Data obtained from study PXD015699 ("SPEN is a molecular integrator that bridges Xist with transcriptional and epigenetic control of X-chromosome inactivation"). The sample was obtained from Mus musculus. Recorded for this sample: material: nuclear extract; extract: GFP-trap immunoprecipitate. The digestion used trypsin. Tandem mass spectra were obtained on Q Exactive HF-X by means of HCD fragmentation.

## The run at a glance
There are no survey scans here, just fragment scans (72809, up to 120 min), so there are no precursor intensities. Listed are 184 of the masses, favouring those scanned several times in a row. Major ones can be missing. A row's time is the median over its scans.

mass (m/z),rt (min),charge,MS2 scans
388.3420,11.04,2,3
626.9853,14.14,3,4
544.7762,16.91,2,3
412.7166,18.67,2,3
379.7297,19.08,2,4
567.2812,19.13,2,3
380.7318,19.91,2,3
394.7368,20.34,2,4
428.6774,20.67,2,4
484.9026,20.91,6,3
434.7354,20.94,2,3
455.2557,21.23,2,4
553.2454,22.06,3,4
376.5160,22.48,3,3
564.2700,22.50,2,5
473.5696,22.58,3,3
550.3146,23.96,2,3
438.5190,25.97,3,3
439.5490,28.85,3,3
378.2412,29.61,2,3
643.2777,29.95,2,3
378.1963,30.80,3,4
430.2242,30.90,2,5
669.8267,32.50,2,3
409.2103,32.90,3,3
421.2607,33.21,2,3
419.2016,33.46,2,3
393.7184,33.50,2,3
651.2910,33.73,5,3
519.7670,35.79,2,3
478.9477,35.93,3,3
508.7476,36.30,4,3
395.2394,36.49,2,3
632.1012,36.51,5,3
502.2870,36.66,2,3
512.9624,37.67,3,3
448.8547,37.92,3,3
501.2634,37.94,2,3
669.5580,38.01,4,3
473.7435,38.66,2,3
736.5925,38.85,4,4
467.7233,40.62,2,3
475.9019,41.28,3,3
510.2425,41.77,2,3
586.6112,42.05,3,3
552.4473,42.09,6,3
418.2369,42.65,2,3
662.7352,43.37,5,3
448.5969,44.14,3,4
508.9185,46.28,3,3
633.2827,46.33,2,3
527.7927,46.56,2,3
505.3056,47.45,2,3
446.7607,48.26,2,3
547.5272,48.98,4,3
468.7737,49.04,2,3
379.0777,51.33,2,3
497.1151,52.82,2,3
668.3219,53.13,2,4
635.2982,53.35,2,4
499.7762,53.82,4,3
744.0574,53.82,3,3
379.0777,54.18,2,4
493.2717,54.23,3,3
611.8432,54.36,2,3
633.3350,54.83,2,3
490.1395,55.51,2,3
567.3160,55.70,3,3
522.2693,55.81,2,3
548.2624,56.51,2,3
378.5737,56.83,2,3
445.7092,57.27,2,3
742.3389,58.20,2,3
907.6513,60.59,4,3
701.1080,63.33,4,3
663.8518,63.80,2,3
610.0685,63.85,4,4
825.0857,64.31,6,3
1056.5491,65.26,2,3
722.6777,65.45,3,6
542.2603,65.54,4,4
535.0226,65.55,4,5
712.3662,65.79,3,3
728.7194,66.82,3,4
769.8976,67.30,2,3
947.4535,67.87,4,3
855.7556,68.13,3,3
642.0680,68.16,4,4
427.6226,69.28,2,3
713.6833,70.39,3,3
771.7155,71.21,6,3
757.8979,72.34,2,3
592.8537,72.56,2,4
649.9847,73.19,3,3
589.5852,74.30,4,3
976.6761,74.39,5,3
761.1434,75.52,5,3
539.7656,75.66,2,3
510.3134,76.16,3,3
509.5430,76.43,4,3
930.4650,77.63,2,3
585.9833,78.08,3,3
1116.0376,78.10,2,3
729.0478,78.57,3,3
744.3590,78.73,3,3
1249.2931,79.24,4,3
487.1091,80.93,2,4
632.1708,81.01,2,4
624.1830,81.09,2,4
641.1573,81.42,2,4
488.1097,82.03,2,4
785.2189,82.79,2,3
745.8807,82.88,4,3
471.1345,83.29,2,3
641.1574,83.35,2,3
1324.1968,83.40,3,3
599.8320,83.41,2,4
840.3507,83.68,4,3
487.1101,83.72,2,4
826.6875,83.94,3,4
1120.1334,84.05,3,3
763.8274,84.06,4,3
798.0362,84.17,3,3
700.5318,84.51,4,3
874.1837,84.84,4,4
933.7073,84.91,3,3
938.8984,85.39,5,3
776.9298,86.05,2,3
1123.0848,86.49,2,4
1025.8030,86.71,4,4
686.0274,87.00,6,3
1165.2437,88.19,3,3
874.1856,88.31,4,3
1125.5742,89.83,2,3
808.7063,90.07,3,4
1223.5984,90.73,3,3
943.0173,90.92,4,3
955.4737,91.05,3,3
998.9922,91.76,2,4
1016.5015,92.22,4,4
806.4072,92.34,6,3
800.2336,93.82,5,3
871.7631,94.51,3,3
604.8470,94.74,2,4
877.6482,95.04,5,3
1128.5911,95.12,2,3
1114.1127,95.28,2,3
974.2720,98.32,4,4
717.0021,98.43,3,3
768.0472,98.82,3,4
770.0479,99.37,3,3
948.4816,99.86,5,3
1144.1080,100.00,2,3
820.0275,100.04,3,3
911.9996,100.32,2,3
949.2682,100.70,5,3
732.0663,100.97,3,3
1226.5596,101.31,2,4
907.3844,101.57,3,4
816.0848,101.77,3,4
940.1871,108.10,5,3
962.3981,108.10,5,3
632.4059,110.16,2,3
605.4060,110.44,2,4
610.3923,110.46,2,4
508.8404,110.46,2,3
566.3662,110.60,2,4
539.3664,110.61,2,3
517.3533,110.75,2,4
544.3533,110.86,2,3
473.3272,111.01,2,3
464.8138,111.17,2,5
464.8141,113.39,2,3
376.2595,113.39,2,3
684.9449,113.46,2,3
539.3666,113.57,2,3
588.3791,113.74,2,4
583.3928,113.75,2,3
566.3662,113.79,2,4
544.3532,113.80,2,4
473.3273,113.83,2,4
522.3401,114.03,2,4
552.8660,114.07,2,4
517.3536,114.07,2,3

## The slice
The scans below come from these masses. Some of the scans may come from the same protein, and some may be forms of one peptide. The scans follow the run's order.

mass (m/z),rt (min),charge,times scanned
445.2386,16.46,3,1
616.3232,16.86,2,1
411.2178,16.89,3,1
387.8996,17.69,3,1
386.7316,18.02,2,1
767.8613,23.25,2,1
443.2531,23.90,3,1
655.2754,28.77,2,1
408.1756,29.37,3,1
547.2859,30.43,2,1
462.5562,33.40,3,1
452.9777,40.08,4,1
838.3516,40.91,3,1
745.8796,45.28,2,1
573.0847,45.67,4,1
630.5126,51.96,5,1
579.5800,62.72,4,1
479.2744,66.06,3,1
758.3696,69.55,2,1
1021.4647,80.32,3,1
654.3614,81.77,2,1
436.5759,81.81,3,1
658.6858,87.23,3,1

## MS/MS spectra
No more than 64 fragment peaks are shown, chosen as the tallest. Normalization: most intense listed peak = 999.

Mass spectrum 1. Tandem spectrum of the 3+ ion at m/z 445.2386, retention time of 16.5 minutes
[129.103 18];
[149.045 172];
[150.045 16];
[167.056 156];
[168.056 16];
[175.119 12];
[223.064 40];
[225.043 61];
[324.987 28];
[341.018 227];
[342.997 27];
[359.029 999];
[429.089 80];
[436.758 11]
Peptide: RIKDANKDMSR (0.60); another sequence or form (0.40)
From: Ankyrin repeat domain-containing protein 11 (Ankrd11, E9Q4F7), if the peptide is right
Fragment ions: y1 (175.119)

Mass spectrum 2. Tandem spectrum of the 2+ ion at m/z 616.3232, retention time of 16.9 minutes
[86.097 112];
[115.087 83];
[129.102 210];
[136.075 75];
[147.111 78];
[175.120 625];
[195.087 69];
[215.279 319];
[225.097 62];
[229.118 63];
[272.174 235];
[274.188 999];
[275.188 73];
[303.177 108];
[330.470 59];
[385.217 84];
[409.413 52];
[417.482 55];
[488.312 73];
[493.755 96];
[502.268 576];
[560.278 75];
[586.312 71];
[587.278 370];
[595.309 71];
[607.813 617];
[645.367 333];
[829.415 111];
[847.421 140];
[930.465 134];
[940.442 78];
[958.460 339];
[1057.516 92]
Peptide: LDRSDGGKEVR (0.99)
From: Ankyrin repeat domain-containing protein 11 (Ankrd11, E9Q4F7)
Fragment ions: L/I immonium (86.097) | y1 (175.120) | b2 (229.118) | y2 (274.188) | b3 (385.217) | y9-NH3++ (493.755) | y9++ (502.268) | b5 (587.278) | p-NH3++ (607.813) | y6 (645.367) | b8 (829.415) | y8 (847.421) | a9 (930.465) | b9-H2O (940.442) | b9 (958.460) | b10 (1057.516)

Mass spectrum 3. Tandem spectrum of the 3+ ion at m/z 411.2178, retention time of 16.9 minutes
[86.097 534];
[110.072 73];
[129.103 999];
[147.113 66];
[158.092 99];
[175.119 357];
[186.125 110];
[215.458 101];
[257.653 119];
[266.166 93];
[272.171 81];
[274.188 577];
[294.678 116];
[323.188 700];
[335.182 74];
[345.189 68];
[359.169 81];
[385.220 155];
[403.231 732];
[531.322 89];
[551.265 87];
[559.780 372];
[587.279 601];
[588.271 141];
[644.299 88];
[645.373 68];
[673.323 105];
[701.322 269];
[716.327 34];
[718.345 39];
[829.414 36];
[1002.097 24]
Same neutral mass as scan 2, at another charge and at about the same time. The peaks in common include scan 2's b3, b5, b8, y1, y2 and y6.
Peptide: LDRSDGGKEVR (0.99)
From: Ankyrin repeat domain-containing protein 11 (Ankrd11, E9Q4F7)
Fragment ions: L/I immonium (86.097) | y1-NH3 (158.092) | y1 (175.119) | int GK (186.125) | y4-NH3++ (257.653) | y4++ (266.166) | y2 (274.188) | y5++ (294.678) | y6++ (323.188) | y9+++ (335.182) | int DRS (359.169) | b3 (385.220) | y3 (403.231) | y4 (531.322) | y10-NH3++ (551.265) | y10++ (559.780) | b5 (587.279) | b6 (644.299) | y6 (645.373) | a7 (673.323) | b7 (701.322) | b8 (829.414)

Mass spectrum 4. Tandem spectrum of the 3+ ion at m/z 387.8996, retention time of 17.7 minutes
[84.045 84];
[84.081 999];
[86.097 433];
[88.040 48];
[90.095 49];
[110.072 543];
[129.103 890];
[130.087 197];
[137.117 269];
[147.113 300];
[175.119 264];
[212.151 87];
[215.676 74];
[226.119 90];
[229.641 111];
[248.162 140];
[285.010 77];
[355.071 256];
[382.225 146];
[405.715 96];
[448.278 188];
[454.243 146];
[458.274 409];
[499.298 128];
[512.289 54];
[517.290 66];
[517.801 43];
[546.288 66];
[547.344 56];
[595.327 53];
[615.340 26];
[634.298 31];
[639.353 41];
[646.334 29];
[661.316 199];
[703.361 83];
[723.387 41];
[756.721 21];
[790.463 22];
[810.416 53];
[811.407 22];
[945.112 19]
Peptide: KDKDKVSLTK (0.99)
From: Ankyrin repeat domain-containing protein 11 (Ankrd11, E9Q4F7)
Fragment ions: K-NH3 immonium (84.081) | L/I immonium (86.097) | D immonium (88.040) | y1-H2O (129.103) | y1-NH3 (130.087) | y1 (147.113) | b2-H2O (226.119) | y2 (248.162) | p-NH3+++ (382.225) | y4 (448.278) | y9++ (517.290) | y5 (547.344) | b5 (615.340) | y7 (790.463)

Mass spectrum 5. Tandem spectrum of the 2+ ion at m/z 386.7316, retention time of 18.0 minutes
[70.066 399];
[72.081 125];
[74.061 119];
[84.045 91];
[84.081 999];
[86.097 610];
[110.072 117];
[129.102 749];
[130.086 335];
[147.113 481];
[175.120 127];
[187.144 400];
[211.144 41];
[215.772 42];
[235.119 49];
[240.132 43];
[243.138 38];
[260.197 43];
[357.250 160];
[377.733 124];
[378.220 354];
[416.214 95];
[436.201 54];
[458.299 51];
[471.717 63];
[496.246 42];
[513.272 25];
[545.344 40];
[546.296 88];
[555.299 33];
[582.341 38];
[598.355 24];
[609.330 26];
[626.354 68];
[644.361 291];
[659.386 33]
Peptide: KGETPLK (0.99)
From: Ankyrin repeat domain-containing protein 11 (Ankrd11, E9Q4F7)
Fragment ions: P immonium (70.066) | T immonium (74.061) | E-H2O immonium (84.045) | K-NH3 immonium (84.081) | L/I immonium (86.097) | y1-H2O (129.102) | y1-NH3 (130.086) | y1 (147.113) | int PL (211.144) | y2 (260.197) | y3 (357.250) | p-NH3++ (378.220) | b4 (416.214) | y4 (458.299) | b5-NH3 (496.246) | b5 (513.272) | a6 (598.355) | b6-NH3 (609.330) | b6 (626.354) | y6 (644.361)

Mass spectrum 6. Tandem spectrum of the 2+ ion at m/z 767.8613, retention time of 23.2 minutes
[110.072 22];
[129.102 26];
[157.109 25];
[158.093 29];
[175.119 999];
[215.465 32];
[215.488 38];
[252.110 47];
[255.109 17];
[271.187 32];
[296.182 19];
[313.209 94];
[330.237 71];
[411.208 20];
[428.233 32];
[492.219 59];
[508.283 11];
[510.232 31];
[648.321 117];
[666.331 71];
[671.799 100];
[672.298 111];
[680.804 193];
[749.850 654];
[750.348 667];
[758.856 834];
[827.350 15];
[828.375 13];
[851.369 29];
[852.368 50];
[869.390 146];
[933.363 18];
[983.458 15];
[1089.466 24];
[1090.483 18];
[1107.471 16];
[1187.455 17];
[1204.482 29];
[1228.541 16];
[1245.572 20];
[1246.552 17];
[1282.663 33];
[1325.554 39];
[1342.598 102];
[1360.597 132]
Peptide: RRDYYDRGYDR (0.99)
From: Transformer-2 protein homolog beta (Tra2b, P62996)
Fragment ions: y1-H2O (157.109) | y1-NH3 (158.093) | y1 (175.119) | b2-NH3 (296.182) | b2 (313.209) | b3-NH3 (411.208) | b3 (428.233) | y4-H2O (492.219) | y4 (510.232) | y5-H2O (648.321) | y5 (666.331) | b10-H2O++ (671.799) | b10-NH3++ (672.298) | b10++ (680.804) | p-H2O++ (758.856) | b6-H2O (851.369) | b6-NH3 (852.368) | b6 (869.390) | y8-H2O (1089.466) | y8 (1107.471) | y9-H2O (1204.482) | b9-NH3 (1228.541) | b9 (1245.572) | b10-H2O (1342.598) | b10 (1360.597)

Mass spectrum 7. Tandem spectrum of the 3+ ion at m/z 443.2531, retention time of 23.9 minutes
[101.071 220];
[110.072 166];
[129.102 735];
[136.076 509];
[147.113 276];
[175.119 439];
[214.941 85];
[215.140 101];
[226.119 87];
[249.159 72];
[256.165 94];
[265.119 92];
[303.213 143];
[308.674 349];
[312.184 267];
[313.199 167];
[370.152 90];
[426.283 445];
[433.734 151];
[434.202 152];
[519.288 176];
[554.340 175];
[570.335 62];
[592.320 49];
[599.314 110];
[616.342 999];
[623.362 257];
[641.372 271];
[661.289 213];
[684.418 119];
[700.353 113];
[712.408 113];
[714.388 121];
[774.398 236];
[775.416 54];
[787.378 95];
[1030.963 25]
Peptide: RGVLQSAPSEKR (0.99)
From: Ankyrin repeat domain-containing protein 11 (Ankrd11, E9Q4F7)
Fragment ions: Q immonium (101.071) | y1 (175.119) | y2 (303.213) | y5++ (308.674) | b6-H2O++ (312.184) | b3 (313.199) | b4 (426.283) | y4 (519.288) | b5 (554.340) | y5-NH3 (599.314) | y5 (616.342) | b6-H2O (623.362) | b6 (641.372) | a7 (684.418) | b7 (712.408) | y7 (774.398)

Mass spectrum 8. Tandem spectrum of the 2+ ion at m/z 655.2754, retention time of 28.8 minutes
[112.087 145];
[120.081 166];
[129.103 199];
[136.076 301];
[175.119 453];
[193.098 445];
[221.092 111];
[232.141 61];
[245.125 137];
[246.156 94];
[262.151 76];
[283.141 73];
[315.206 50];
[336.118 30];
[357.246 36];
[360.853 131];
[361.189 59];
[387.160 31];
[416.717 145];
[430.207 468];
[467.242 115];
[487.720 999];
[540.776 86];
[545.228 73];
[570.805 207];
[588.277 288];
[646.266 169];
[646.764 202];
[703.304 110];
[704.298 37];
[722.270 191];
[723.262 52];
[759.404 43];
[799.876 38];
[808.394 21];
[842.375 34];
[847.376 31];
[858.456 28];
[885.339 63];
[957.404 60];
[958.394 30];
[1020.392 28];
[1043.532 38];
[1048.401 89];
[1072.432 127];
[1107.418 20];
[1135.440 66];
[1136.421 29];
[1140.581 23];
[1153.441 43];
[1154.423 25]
Peptide: GYDDRDYYSR (0.99)
From: Transformer-2 protein homolog beta (Tra2b, P62996)
Fragment ions: R-NH3 immonium (112.087) | Y immonium (136.076) | y1 (175.119) | a2 (193.098) | b2 (221.092) | y2-NH3 (245.125) | y2 (262.151) | b3 (336.118) | int DDR (387.160) | y6++ (430.207) | y7++ (487.720) | y4 (588.277) | p-H2O++ (646.266) | p-NH3++ (646.764) | y5 (703.304) | b6 (722.270) | y6-NH3 (842.375) | b7 (885.339) | y7-NH3 (957.404) | b8 (1048.401) | y8-NH3 (1072.432) | b9 (1135.440)

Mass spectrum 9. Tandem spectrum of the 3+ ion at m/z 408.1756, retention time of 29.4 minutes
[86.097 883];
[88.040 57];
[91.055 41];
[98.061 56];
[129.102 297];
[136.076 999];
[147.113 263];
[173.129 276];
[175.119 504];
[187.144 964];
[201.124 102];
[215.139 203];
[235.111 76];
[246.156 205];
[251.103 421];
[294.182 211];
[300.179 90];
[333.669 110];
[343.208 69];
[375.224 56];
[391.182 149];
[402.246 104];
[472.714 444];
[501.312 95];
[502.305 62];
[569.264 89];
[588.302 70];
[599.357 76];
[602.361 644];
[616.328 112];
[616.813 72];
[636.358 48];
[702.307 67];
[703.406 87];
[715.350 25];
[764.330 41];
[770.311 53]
Peptide: DYYDRGYDR (0.99)
From: Transformer-2 protein homolog beta (Tra2b, P62996)
Fragment ions: a1 (88.040) | Y immonium (136.076) | y1 (175.119) | a2 (251.103) | y5++ (333.669) | y6++ (391.182) | y7++ (472.714) | y6-NH3 (764.330) | b6 (770.311)

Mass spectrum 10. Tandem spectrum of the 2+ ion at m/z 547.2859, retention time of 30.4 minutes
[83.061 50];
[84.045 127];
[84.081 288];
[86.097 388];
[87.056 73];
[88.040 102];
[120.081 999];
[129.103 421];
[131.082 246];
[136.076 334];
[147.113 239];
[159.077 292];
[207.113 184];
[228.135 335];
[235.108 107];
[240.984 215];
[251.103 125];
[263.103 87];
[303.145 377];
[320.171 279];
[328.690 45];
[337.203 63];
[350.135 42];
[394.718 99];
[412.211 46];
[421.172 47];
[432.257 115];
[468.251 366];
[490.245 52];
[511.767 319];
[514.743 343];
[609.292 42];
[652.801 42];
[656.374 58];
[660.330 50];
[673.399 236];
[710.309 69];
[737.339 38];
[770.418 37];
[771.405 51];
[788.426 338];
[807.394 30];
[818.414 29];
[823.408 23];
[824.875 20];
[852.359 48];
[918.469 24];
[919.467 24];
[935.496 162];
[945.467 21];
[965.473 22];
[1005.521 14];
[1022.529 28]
Peptide: ASFDQLREK (0.99)
From: Ankyrin repeat domain-containing protein 11 (Ankrd11, E9Q4F7)
Fragment ions: E-H2O immonium (84.045) | K-NH3 immonium (84.081) | L/I immonium (86.097) | D immonium (88.040) | F immonium (120.081) | y1-H2O (129.103) | a2 (131.082) | y1 (147.113) | b2 (159.077) | int SF-CO (207.113) | int SF (235.108) | int FD (263.103) | y5-NH3++ (328.690) | y5++ (337.203) | int SFD (350.135) | y6++ (394.718) | b4 (421.172) | y3 (432.257) | y7++ (468.251) | y8++ (511.767) | y5-NH3 (656.374) | y5 (673.399) | y6-H2O (770.418) | y6-NH3 (771.405) | y6 (788.426) | b7 (818.414) | y7-NH3 (918.469) | y7-NH3 isotope (919.467) | y7 (935.496) | y8 (1022.529)

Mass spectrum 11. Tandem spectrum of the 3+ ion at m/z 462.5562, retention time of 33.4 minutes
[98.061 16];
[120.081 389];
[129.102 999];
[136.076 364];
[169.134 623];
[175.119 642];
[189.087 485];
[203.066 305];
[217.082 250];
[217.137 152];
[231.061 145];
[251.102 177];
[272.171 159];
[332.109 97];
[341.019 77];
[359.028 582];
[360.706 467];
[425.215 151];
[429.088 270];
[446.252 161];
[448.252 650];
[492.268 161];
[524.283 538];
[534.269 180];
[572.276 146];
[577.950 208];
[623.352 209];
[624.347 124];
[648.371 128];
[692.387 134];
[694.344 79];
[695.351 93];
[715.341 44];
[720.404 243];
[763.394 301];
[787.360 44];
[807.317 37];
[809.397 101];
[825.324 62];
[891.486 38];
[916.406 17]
Peptide: SEDYKDSISSVR (0.99)
From: Ankyrin repeat domain-containing protein 11 (Ankrd11, E9Q4F7)
Fragment ions: Y immonium (136.076) | y1 (175.119) | a2 (189.087) | b2 (217.082) | b3 (332.109) | y8++ (446.252) | y4 (448.252) | y6 (648.371) | y7 (763.394) | b7-H2O (807.317) | b7 (825.324) | y8 (891.486)

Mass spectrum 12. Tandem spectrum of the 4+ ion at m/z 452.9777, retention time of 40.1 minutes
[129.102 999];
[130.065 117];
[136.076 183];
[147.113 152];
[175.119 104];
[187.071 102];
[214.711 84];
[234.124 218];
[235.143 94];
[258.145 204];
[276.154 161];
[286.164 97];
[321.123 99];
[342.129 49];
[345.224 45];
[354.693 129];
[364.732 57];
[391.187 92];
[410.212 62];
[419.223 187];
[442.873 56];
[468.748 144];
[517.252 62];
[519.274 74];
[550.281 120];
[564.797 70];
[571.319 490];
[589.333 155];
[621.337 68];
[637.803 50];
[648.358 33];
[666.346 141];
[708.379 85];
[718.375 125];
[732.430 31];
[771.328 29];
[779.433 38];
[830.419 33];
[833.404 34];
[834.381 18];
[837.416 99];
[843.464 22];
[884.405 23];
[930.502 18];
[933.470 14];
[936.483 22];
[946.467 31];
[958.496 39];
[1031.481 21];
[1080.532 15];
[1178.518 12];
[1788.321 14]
Peptide: MKPEDKDWLFKDEK (0.99)
From: Ankyrin repeat domain-containing protein 11 (Ankrd11, E9Q4F7)
Fragment ions: y1-H2O (129.102) | y1 (147.113) | y2-H2O (258.145) | y2 (276.154) | y3 (391.187) | y12+++ (517.252) | y4 (519.274) | y5 (666.346) | y6 (779.433) | y13-H2O++ (830.419) | y8 (1080.532)

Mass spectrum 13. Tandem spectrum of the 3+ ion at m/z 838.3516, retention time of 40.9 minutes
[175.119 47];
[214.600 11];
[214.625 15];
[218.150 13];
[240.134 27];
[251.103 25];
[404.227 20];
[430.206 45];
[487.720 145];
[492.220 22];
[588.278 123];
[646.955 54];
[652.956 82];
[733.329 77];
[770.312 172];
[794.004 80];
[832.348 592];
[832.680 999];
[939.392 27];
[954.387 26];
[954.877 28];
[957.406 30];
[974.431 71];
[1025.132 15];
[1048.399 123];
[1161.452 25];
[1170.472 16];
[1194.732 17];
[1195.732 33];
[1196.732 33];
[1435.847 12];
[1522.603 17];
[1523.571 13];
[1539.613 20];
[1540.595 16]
Compared with scan 8, this peptide measures about 1203.50 Da heavier. The peaks in common include scan 8's y1, y4, y6++ and y7++. Shifted by that mass: that scan's b3 to 1539.613 (b12 here).
Peptide: DYYDRGYDRGYDDRDYYSR (0.90)
From: Transformer-2 protein homolog beta (Tra2b, P62996)
Fragment ions: y1 (175.119) | a2 (251.103) | y6++ (430.206) | y7++ (487.720) | int YDRG (492.220) | y4 (588.278) | y11++ (733.329) | b6 (770.312) | p-H2O+++ (832.348) | p-NH3+++ (832.680) | b15-H2O++ (954.387) | b15-NH3++ (954.877) | y7-NH3 (957.406) | y7 (974.431) | b8 (1048.399) | b18-NH3++ (1161.452) | b12 (1539.613)

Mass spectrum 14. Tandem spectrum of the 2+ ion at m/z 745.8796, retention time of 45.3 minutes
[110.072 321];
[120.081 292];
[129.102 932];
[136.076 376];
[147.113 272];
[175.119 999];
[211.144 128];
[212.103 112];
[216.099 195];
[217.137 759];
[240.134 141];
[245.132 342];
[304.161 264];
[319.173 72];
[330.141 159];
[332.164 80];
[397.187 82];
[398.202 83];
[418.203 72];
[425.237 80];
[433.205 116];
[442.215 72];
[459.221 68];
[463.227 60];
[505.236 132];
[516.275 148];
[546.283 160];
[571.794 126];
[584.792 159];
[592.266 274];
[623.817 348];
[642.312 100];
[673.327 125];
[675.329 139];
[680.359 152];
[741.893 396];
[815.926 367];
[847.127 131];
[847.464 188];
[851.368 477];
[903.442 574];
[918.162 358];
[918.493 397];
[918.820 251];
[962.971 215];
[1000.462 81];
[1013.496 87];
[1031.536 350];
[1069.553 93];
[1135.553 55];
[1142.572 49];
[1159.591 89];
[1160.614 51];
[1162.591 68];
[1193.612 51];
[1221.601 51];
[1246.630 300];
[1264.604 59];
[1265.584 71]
Peptide: MLSQKDLEIEER (0.99)
From: Ankyrin repeat domain-containing protein 11 (Ankrd11, E9Q4F7)
Fragment ions: y1 (175.119) | a2 (217.137) | b2 (245.132) | y2 (304.161) | b3 (332.164) | y3 (433.205) | b4-H2O (442.215) | int SQKD (459.221) | y8++ (516.275) | y4 (546.283) | y10++ (623.817) | y5 (675.329) | y11++ (680.359) | y7 (903.442) | y8 (1031.536) | y9-NH3 (1142.572) | y9 (1159.591) | y10 (1246.630)

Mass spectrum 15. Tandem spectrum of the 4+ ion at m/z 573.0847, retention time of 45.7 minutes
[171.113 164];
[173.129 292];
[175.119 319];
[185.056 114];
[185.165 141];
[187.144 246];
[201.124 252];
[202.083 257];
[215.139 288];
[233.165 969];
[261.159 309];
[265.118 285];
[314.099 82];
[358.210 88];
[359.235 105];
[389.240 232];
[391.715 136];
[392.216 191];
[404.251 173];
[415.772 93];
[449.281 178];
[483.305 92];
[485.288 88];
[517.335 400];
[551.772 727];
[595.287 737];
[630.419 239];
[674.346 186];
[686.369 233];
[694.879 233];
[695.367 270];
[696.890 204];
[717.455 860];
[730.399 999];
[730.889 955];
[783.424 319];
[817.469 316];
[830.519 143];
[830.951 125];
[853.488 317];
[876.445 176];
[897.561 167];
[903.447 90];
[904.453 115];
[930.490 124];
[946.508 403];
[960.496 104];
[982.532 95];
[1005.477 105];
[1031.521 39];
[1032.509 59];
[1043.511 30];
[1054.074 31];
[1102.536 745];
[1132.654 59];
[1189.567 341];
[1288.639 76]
Peptide: RIEKELKPYGSSAISILKEK (0.90)
From: Ankyrin repeat domain-containing protein 11 (Ankrd11, E9Q4F7)
Fragment ions: y6++ (359.235) | y3 (404.251) | y7++ (415.772) | b7++ (449.281) | y4 (517.335) | y5 (630.419) | b12-NH3++ (686.369) | b12++ (694.879) | y13++ (696.890) | y6 (717.455) | b13++ (730.399) | y15++ (817.469) | y7 (830.519) | b7 (897.561) | y11 (1132.654)

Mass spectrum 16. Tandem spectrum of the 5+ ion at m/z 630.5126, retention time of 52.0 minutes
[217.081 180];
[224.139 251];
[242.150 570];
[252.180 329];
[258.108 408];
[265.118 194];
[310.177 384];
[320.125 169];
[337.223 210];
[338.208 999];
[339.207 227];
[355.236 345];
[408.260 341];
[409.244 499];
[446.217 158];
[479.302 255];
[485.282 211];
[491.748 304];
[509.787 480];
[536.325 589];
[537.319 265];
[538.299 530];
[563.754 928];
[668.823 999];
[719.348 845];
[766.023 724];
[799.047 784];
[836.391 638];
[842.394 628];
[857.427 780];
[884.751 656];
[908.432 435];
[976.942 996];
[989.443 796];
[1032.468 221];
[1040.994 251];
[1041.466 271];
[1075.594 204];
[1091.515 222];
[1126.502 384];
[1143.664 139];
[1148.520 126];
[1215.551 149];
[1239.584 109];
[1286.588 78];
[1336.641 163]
Peptide: QLLAAGAEVNTKGLDDDTPLHDAANNGHYK (0.99)
From: Ankyrin repeat domain-containing protein 11 (Ankrd11, E9Q4F7)
Fragment ions: int DT (217.081) | b2-H2O (224.139) | b2 (242.150) | int GAE (258.108) | y2 (310.177) | b3-H2O (337.223) | b3-NH3 (338.208) | b3 (355.236) | b4-H2O (408.260) | b4-NH3 (409.244) | y12+++ (446.217) | b5-H2O (479.302) | b6-H2O (536.325) | y10++ (563.754) | y12++ (668.823) | y13++ (719.348) | y21+++ (766.023) | y22+++ (799.047) | y25+++ (884.751) | y26+++ (908.432) | y18++ (976.942) | y9 (989.443) | y19-NH3++ (1032.468) | y19++ (1040.994) | y20++ (1091.515) | y10 (1126.502) | y21++ (1148.520) | y11 (1239.584) | y12 (1336.641)

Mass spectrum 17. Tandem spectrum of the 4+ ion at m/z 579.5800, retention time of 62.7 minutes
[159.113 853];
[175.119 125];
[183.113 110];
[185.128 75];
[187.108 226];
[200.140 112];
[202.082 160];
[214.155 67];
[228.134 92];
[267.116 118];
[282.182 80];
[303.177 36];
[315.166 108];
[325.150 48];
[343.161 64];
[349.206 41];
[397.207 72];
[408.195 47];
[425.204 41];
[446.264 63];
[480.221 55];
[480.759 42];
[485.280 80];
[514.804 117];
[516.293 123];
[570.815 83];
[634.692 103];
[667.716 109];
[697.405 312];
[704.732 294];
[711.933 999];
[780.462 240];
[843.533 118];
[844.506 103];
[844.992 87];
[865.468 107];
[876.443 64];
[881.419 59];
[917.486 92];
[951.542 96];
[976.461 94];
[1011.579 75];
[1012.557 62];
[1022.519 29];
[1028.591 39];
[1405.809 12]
Peptide: SVQVDVQHPALIPVLRPYQR (0.90)
From: E3 ubiquitin-protein ligase SHPRH (Shprh, Q7TPQ3)
Fragment ions: a2 (159.113) | y1 (175.119) | int AL (185.128) | b2 (187.108) | int VQ-CO (200.140) | int VQ (228.134) | int PAL (282.182) | y2 (303.177) | b3 (315.166) | int QVD (343.161) | b4-NH3 (397.207) | int DVQH (480.221) | y8++ (514.804) | y16+++ (634.692) | y17+++ (667.716) | y12++ (711.933) | y13++ (780.462) | y16++ (951.542) | y8-NH3 (1011.579) | y8 (1028.591)

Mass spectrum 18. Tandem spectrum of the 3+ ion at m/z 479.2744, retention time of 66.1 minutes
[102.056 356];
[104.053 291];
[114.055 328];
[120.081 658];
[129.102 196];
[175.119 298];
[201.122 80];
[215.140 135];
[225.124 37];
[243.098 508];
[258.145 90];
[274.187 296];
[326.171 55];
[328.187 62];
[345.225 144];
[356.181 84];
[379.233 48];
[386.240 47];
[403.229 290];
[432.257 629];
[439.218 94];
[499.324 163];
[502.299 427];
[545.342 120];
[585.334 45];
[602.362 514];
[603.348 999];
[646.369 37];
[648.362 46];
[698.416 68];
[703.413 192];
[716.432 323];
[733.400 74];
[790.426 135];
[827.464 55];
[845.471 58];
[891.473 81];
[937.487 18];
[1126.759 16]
Peptide: KSGLLFGMGLSGIR (0.99)
From: Ankyrin repeat domain-containing protein 11 (Ankrd11, E9Q4F7)
Fragment ions: M immonium (104.053) | F immonium (120.081) | y1 (175.119) | int LS (201.122) | int SGL (258.145) | y3 (345.225) | b4 (386.240) | y4 (432.257) | b5 (499.324) | y5 (545.342) | y6-NH3 (585.334) | y6 (602.362) | b7 (703.413) | y7 (733.400) | y8 (790.426) | b9 (891.473) | y9 (937.487)

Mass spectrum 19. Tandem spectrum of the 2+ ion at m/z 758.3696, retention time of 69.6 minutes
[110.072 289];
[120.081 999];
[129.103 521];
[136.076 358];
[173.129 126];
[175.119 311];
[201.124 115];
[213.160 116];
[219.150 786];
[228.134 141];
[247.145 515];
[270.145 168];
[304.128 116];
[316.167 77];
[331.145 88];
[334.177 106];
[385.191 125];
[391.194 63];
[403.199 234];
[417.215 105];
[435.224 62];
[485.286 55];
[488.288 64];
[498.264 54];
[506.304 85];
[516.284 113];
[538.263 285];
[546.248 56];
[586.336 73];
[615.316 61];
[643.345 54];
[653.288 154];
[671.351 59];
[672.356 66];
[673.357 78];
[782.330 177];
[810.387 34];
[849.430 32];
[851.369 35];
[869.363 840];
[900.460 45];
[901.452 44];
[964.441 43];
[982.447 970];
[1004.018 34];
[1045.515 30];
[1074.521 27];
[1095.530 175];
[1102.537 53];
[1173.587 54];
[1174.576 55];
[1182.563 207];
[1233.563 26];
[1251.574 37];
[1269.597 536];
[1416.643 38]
Peptide: VFSSIISEDFSER (0.99)
From: Ankyrin repeat domain-containing protein 11 (Ankrd11, E9Q4F7)
Fragment ions: F immonium (120.081) | int SI-CO (173.129) | y1 (175.119) | int SI (201.124) | a2 (219.150) | b2 (247.145) | b3-H2O (316.167) | b3 (334.177) | y3 (391.194) | b4-H2O (403.199) | int FSSI (435.224) | b5-H2O (516.284) | y4 (538.263) | y5 (653.288) | y6 (782.330) | y7 (869.363) | y8-H2O (964.441) | y8 (982.447) | y9 (1095.530) | y10 (1182.563) | y11-H2O (1251.574) | y11 (1269.597)

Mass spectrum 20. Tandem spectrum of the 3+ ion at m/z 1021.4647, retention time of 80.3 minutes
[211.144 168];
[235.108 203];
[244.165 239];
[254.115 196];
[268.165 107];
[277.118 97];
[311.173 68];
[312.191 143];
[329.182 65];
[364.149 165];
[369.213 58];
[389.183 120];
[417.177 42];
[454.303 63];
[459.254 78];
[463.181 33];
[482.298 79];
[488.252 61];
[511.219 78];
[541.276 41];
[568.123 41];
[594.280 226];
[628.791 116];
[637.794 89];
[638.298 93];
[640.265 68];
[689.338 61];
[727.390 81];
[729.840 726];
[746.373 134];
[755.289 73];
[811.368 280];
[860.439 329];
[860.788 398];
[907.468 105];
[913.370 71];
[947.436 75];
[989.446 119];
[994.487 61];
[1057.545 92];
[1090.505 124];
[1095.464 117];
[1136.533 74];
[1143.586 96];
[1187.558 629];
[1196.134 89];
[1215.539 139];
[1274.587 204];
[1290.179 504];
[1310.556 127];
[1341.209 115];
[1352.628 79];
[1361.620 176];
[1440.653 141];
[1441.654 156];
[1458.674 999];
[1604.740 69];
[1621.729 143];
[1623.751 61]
Peptide: SFEFEDASSLQSLYPSSPTENGTESQPK (0.99)
From: DENN domain-containing protein 2B (Dennd2b, Q924W7)
Fragment ions: b2 (235.108) | y2 (244.165) | int FE (277.118) | int SLQ-H2O (311.173) | int SLQ (329.182) | b3 (364.149) | y4 (459.254) | int FEDA (463.181) | b4 (511.219) | y11++ (594.280) | y12-H2O++ (628.791) | y12++ (637.794) | y12++ isotope (638.298) | b5 (640.265) | y6 (689.338) | y14++ (729.840) | y7 (746.373) | b6 (755.289) | y15++ (811.368) | b8 (913.370) | y9 (989.446) | y10 (1090.505) | b10-H2O (1095.464) | y11 (1187.558) | y12 (1274.587) | b12-H2O (1310.556) | y13 (1361.620) | y14-H2O (1440.653) | b13 (1441.654) | y14 (1458.674) | b14 (1604.740) | y15 (1621.729)

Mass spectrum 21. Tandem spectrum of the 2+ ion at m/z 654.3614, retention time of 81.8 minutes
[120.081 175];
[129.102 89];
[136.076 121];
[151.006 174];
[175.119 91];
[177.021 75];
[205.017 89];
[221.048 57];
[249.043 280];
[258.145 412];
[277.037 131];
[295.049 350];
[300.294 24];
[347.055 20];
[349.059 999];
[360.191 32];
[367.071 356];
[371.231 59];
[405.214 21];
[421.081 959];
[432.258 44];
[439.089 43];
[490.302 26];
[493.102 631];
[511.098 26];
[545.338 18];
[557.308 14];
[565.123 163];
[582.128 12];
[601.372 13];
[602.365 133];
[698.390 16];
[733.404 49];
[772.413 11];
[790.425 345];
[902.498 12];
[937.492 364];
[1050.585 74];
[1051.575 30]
Compared with scan 18, this peptide measures about 128.09 Da lighter. The peaks in common include that scan's y1, y4, y5, y6, y7, y8 and y9. Moved by the same mass: scan 18's b4 to 258.145 (b3 here), b5 to 371.231 (b4 here).
Peptide: SGLLFGMGLSGIR (0.99)
From: Ankyrin repeat domain-containing protein 11 (Ankrd11, E9Q4F7)
Fragment ions: F immonium (120.081) | y1 (175.119) | b3 (258.145) | b4 (371.231) | y4 (432.258) | y5 (545.338) | b6-H2O (557.308) | y6 (602.365) | y7 (733.404) | y8-H2O (772.413) | y8 (790.425) | y9 (937.492) | y10 (1050.585)

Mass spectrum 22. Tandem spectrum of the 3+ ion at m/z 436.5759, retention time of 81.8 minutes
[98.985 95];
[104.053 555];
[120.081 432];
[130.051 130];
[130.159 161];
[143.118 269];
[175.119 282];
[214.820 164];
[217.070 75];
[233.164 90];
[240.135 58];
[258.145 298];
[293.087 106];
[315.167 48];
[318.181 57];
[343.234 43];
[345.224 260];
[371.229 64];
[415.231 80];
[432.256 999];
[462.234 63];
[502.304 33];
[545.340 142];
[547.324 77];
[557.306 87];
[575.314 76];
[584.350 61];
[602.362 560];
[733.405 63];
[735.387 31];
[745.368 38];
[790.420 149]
Same neutral mass as scan 21, at another charge and at about the same time. Shared peaks include that scan's b3, b4, y1, y4, y5, y6, y7 and y8.
Peptide: SGLLFGMGLSGIR (0.99)
From: Ankyrin repeat domain-containing protein 11 (Ankrd11, E9Q4F7)
Fragment ions: M immonium (104.053) | F immonium (120.081) | y1 (175.119) | b3-H2O (240.135) | b3 (258.145) | int GLSG (315.167) | int LFG (318.181) | a4 (343.234) | y3 (345.224) | b4 (371.229) | y4-NH3 (415.231) | y4 (432.256) | y5 (545.340) | a6 (547.324) | b6-H2O (557.306) | b6 (575.314) | y6-H2O (584.350) | y6 (602.362) | y7 (733.405) | b8-H2O (745.368) | y8 (790.420)

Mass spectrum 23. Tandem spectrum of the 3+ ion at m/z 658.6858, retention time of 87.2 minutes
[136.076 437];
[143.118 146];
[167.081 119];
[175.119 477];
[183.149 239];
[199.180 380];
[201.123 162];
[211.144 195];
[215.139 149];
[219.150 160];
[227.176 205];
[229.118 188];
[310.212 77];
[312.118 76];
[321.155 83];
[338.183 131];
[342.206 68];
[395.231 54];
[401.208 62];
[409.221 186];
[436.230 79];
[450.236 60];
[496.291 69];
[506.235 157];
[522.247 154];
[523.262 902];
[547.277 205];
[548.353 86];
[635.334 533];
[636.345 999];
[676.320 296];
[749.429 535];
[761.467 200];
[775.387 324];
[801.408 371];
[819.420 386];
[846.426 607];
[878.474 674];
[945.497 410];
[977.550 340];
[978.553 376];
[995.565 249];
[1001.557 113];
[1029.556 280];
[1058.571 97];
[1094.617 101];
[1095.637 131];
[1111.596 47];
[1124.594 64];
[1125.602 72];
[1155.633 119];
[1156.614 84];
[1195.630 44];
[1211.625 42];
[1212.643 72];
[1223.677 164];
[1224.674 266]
Peptide: RYMAIPSPLVAVEWWR (0.99)
From: E3 ubiquitin-protein ligase SHPRH (Shprh, Q7TPQ3)
Fragment ions: Y immonium (136.076) | y1 (175.119) | int PLV (310.212) | int IPSP (395.231) | b7-H2O++ (401.208) | b4 (522.247) | y3 (547.277) | b5 (635.334) | y4 (676.320) | y5 (775.387) | b7-H2O (801.408) | b7 (819.420) | y6 (846.426) | y7 (945.497) | a9 (1001.557) | b9 (1029.556) | y8 (1058.571) | b10-NH3 (1111.596) | y9 (1155.633)

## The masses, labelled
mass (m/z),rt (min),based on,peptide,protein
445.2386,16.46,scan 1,RIKDANKDMSR (uncertain),"Ankrd11, if the peptide is right"
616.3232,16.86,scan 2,LDRSDGGKEVR,Ankrd11
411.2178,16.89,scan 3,LDRSDGGKEVR,Ankrd11
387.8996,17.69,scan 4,KDKDKVSLTK,Ankrd11
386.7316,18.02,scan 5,KGETPLK,Ankrd11
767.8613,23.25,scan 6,RRDYYDRGYDR,Tra2b
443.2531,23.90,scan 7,RGVLQSAPSEKR,Ankrd11
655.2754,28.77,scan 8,GYDDRDYYSR,Tra2b
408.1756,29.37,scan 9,DYYDRGYDR,Tra2b
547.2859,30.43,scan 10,ASFDQLREK,Ankrd11
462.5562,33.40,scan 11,SEDYKDSISSVR,Ankrd11
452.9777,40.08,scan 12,MKPEDKDWLFKDEK,Ankrd11
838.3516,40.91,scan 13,DYYDRGYDRGYDDRDYYSR,Tra2b
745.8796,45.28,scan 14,MLSQKDLEIEER,Ankrd11
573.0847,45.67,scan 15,RIEKELKPYGSSAISILKEK,Ankrd11
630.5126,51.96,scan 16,QLLAAGAEVNTKGLDDDTPLHDAANNGHYK,Ankrd11
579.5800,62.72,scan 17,SVQVDVQHPALIPVLRPYQR,Shprh
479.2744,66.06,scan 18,KSGLLFGMGLSGIR,Ankrd11
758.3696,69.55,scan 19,VFSSIISEDFSER,Ankrd11
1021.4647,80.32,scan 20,SFEFEDASSLQSLYPSSPTENGTESQPK,Dennd2b
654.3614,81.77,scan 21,SGLLFGMGLSGIR,Ankrd11
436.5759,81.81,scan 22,SGLLFGMGLSGIR,Ankrd11
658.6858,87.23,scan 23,RYMAIPSPLVAVEWWR,Shprh

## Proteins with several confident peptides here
- Scans 2, 3, 4, 5, 7, 10, 11, 12, 14, 15, 16, 18, 19, 21 and 22: 13 peptides of Ankyrin repeat domain-containing protein 11 (Ankrd11, E9Q4F7). These scans cover residues 29-38, 42-52, 93-106, 219-248, 266-272, 601-612, 707-720, 1069-1077, 1081-1093, 1373-1384, 1438-1457 and 1576-1587 of its 2643 residues. Scan 1 may belong here too.
- Scans 6, 8, 9 and 13: 4 peptides of Transformer-2 protein homolog beta (Tra2b, P62996). These scans cover residues 218-238 of its 288 residues.
- Scans 17 and 23: 2 peptides of E3 ubiquitin-protein ligase SHPRH (Shprh, Q7TPQ3). These scans cover residues 285-304 and 791-806 of its 1674 residues.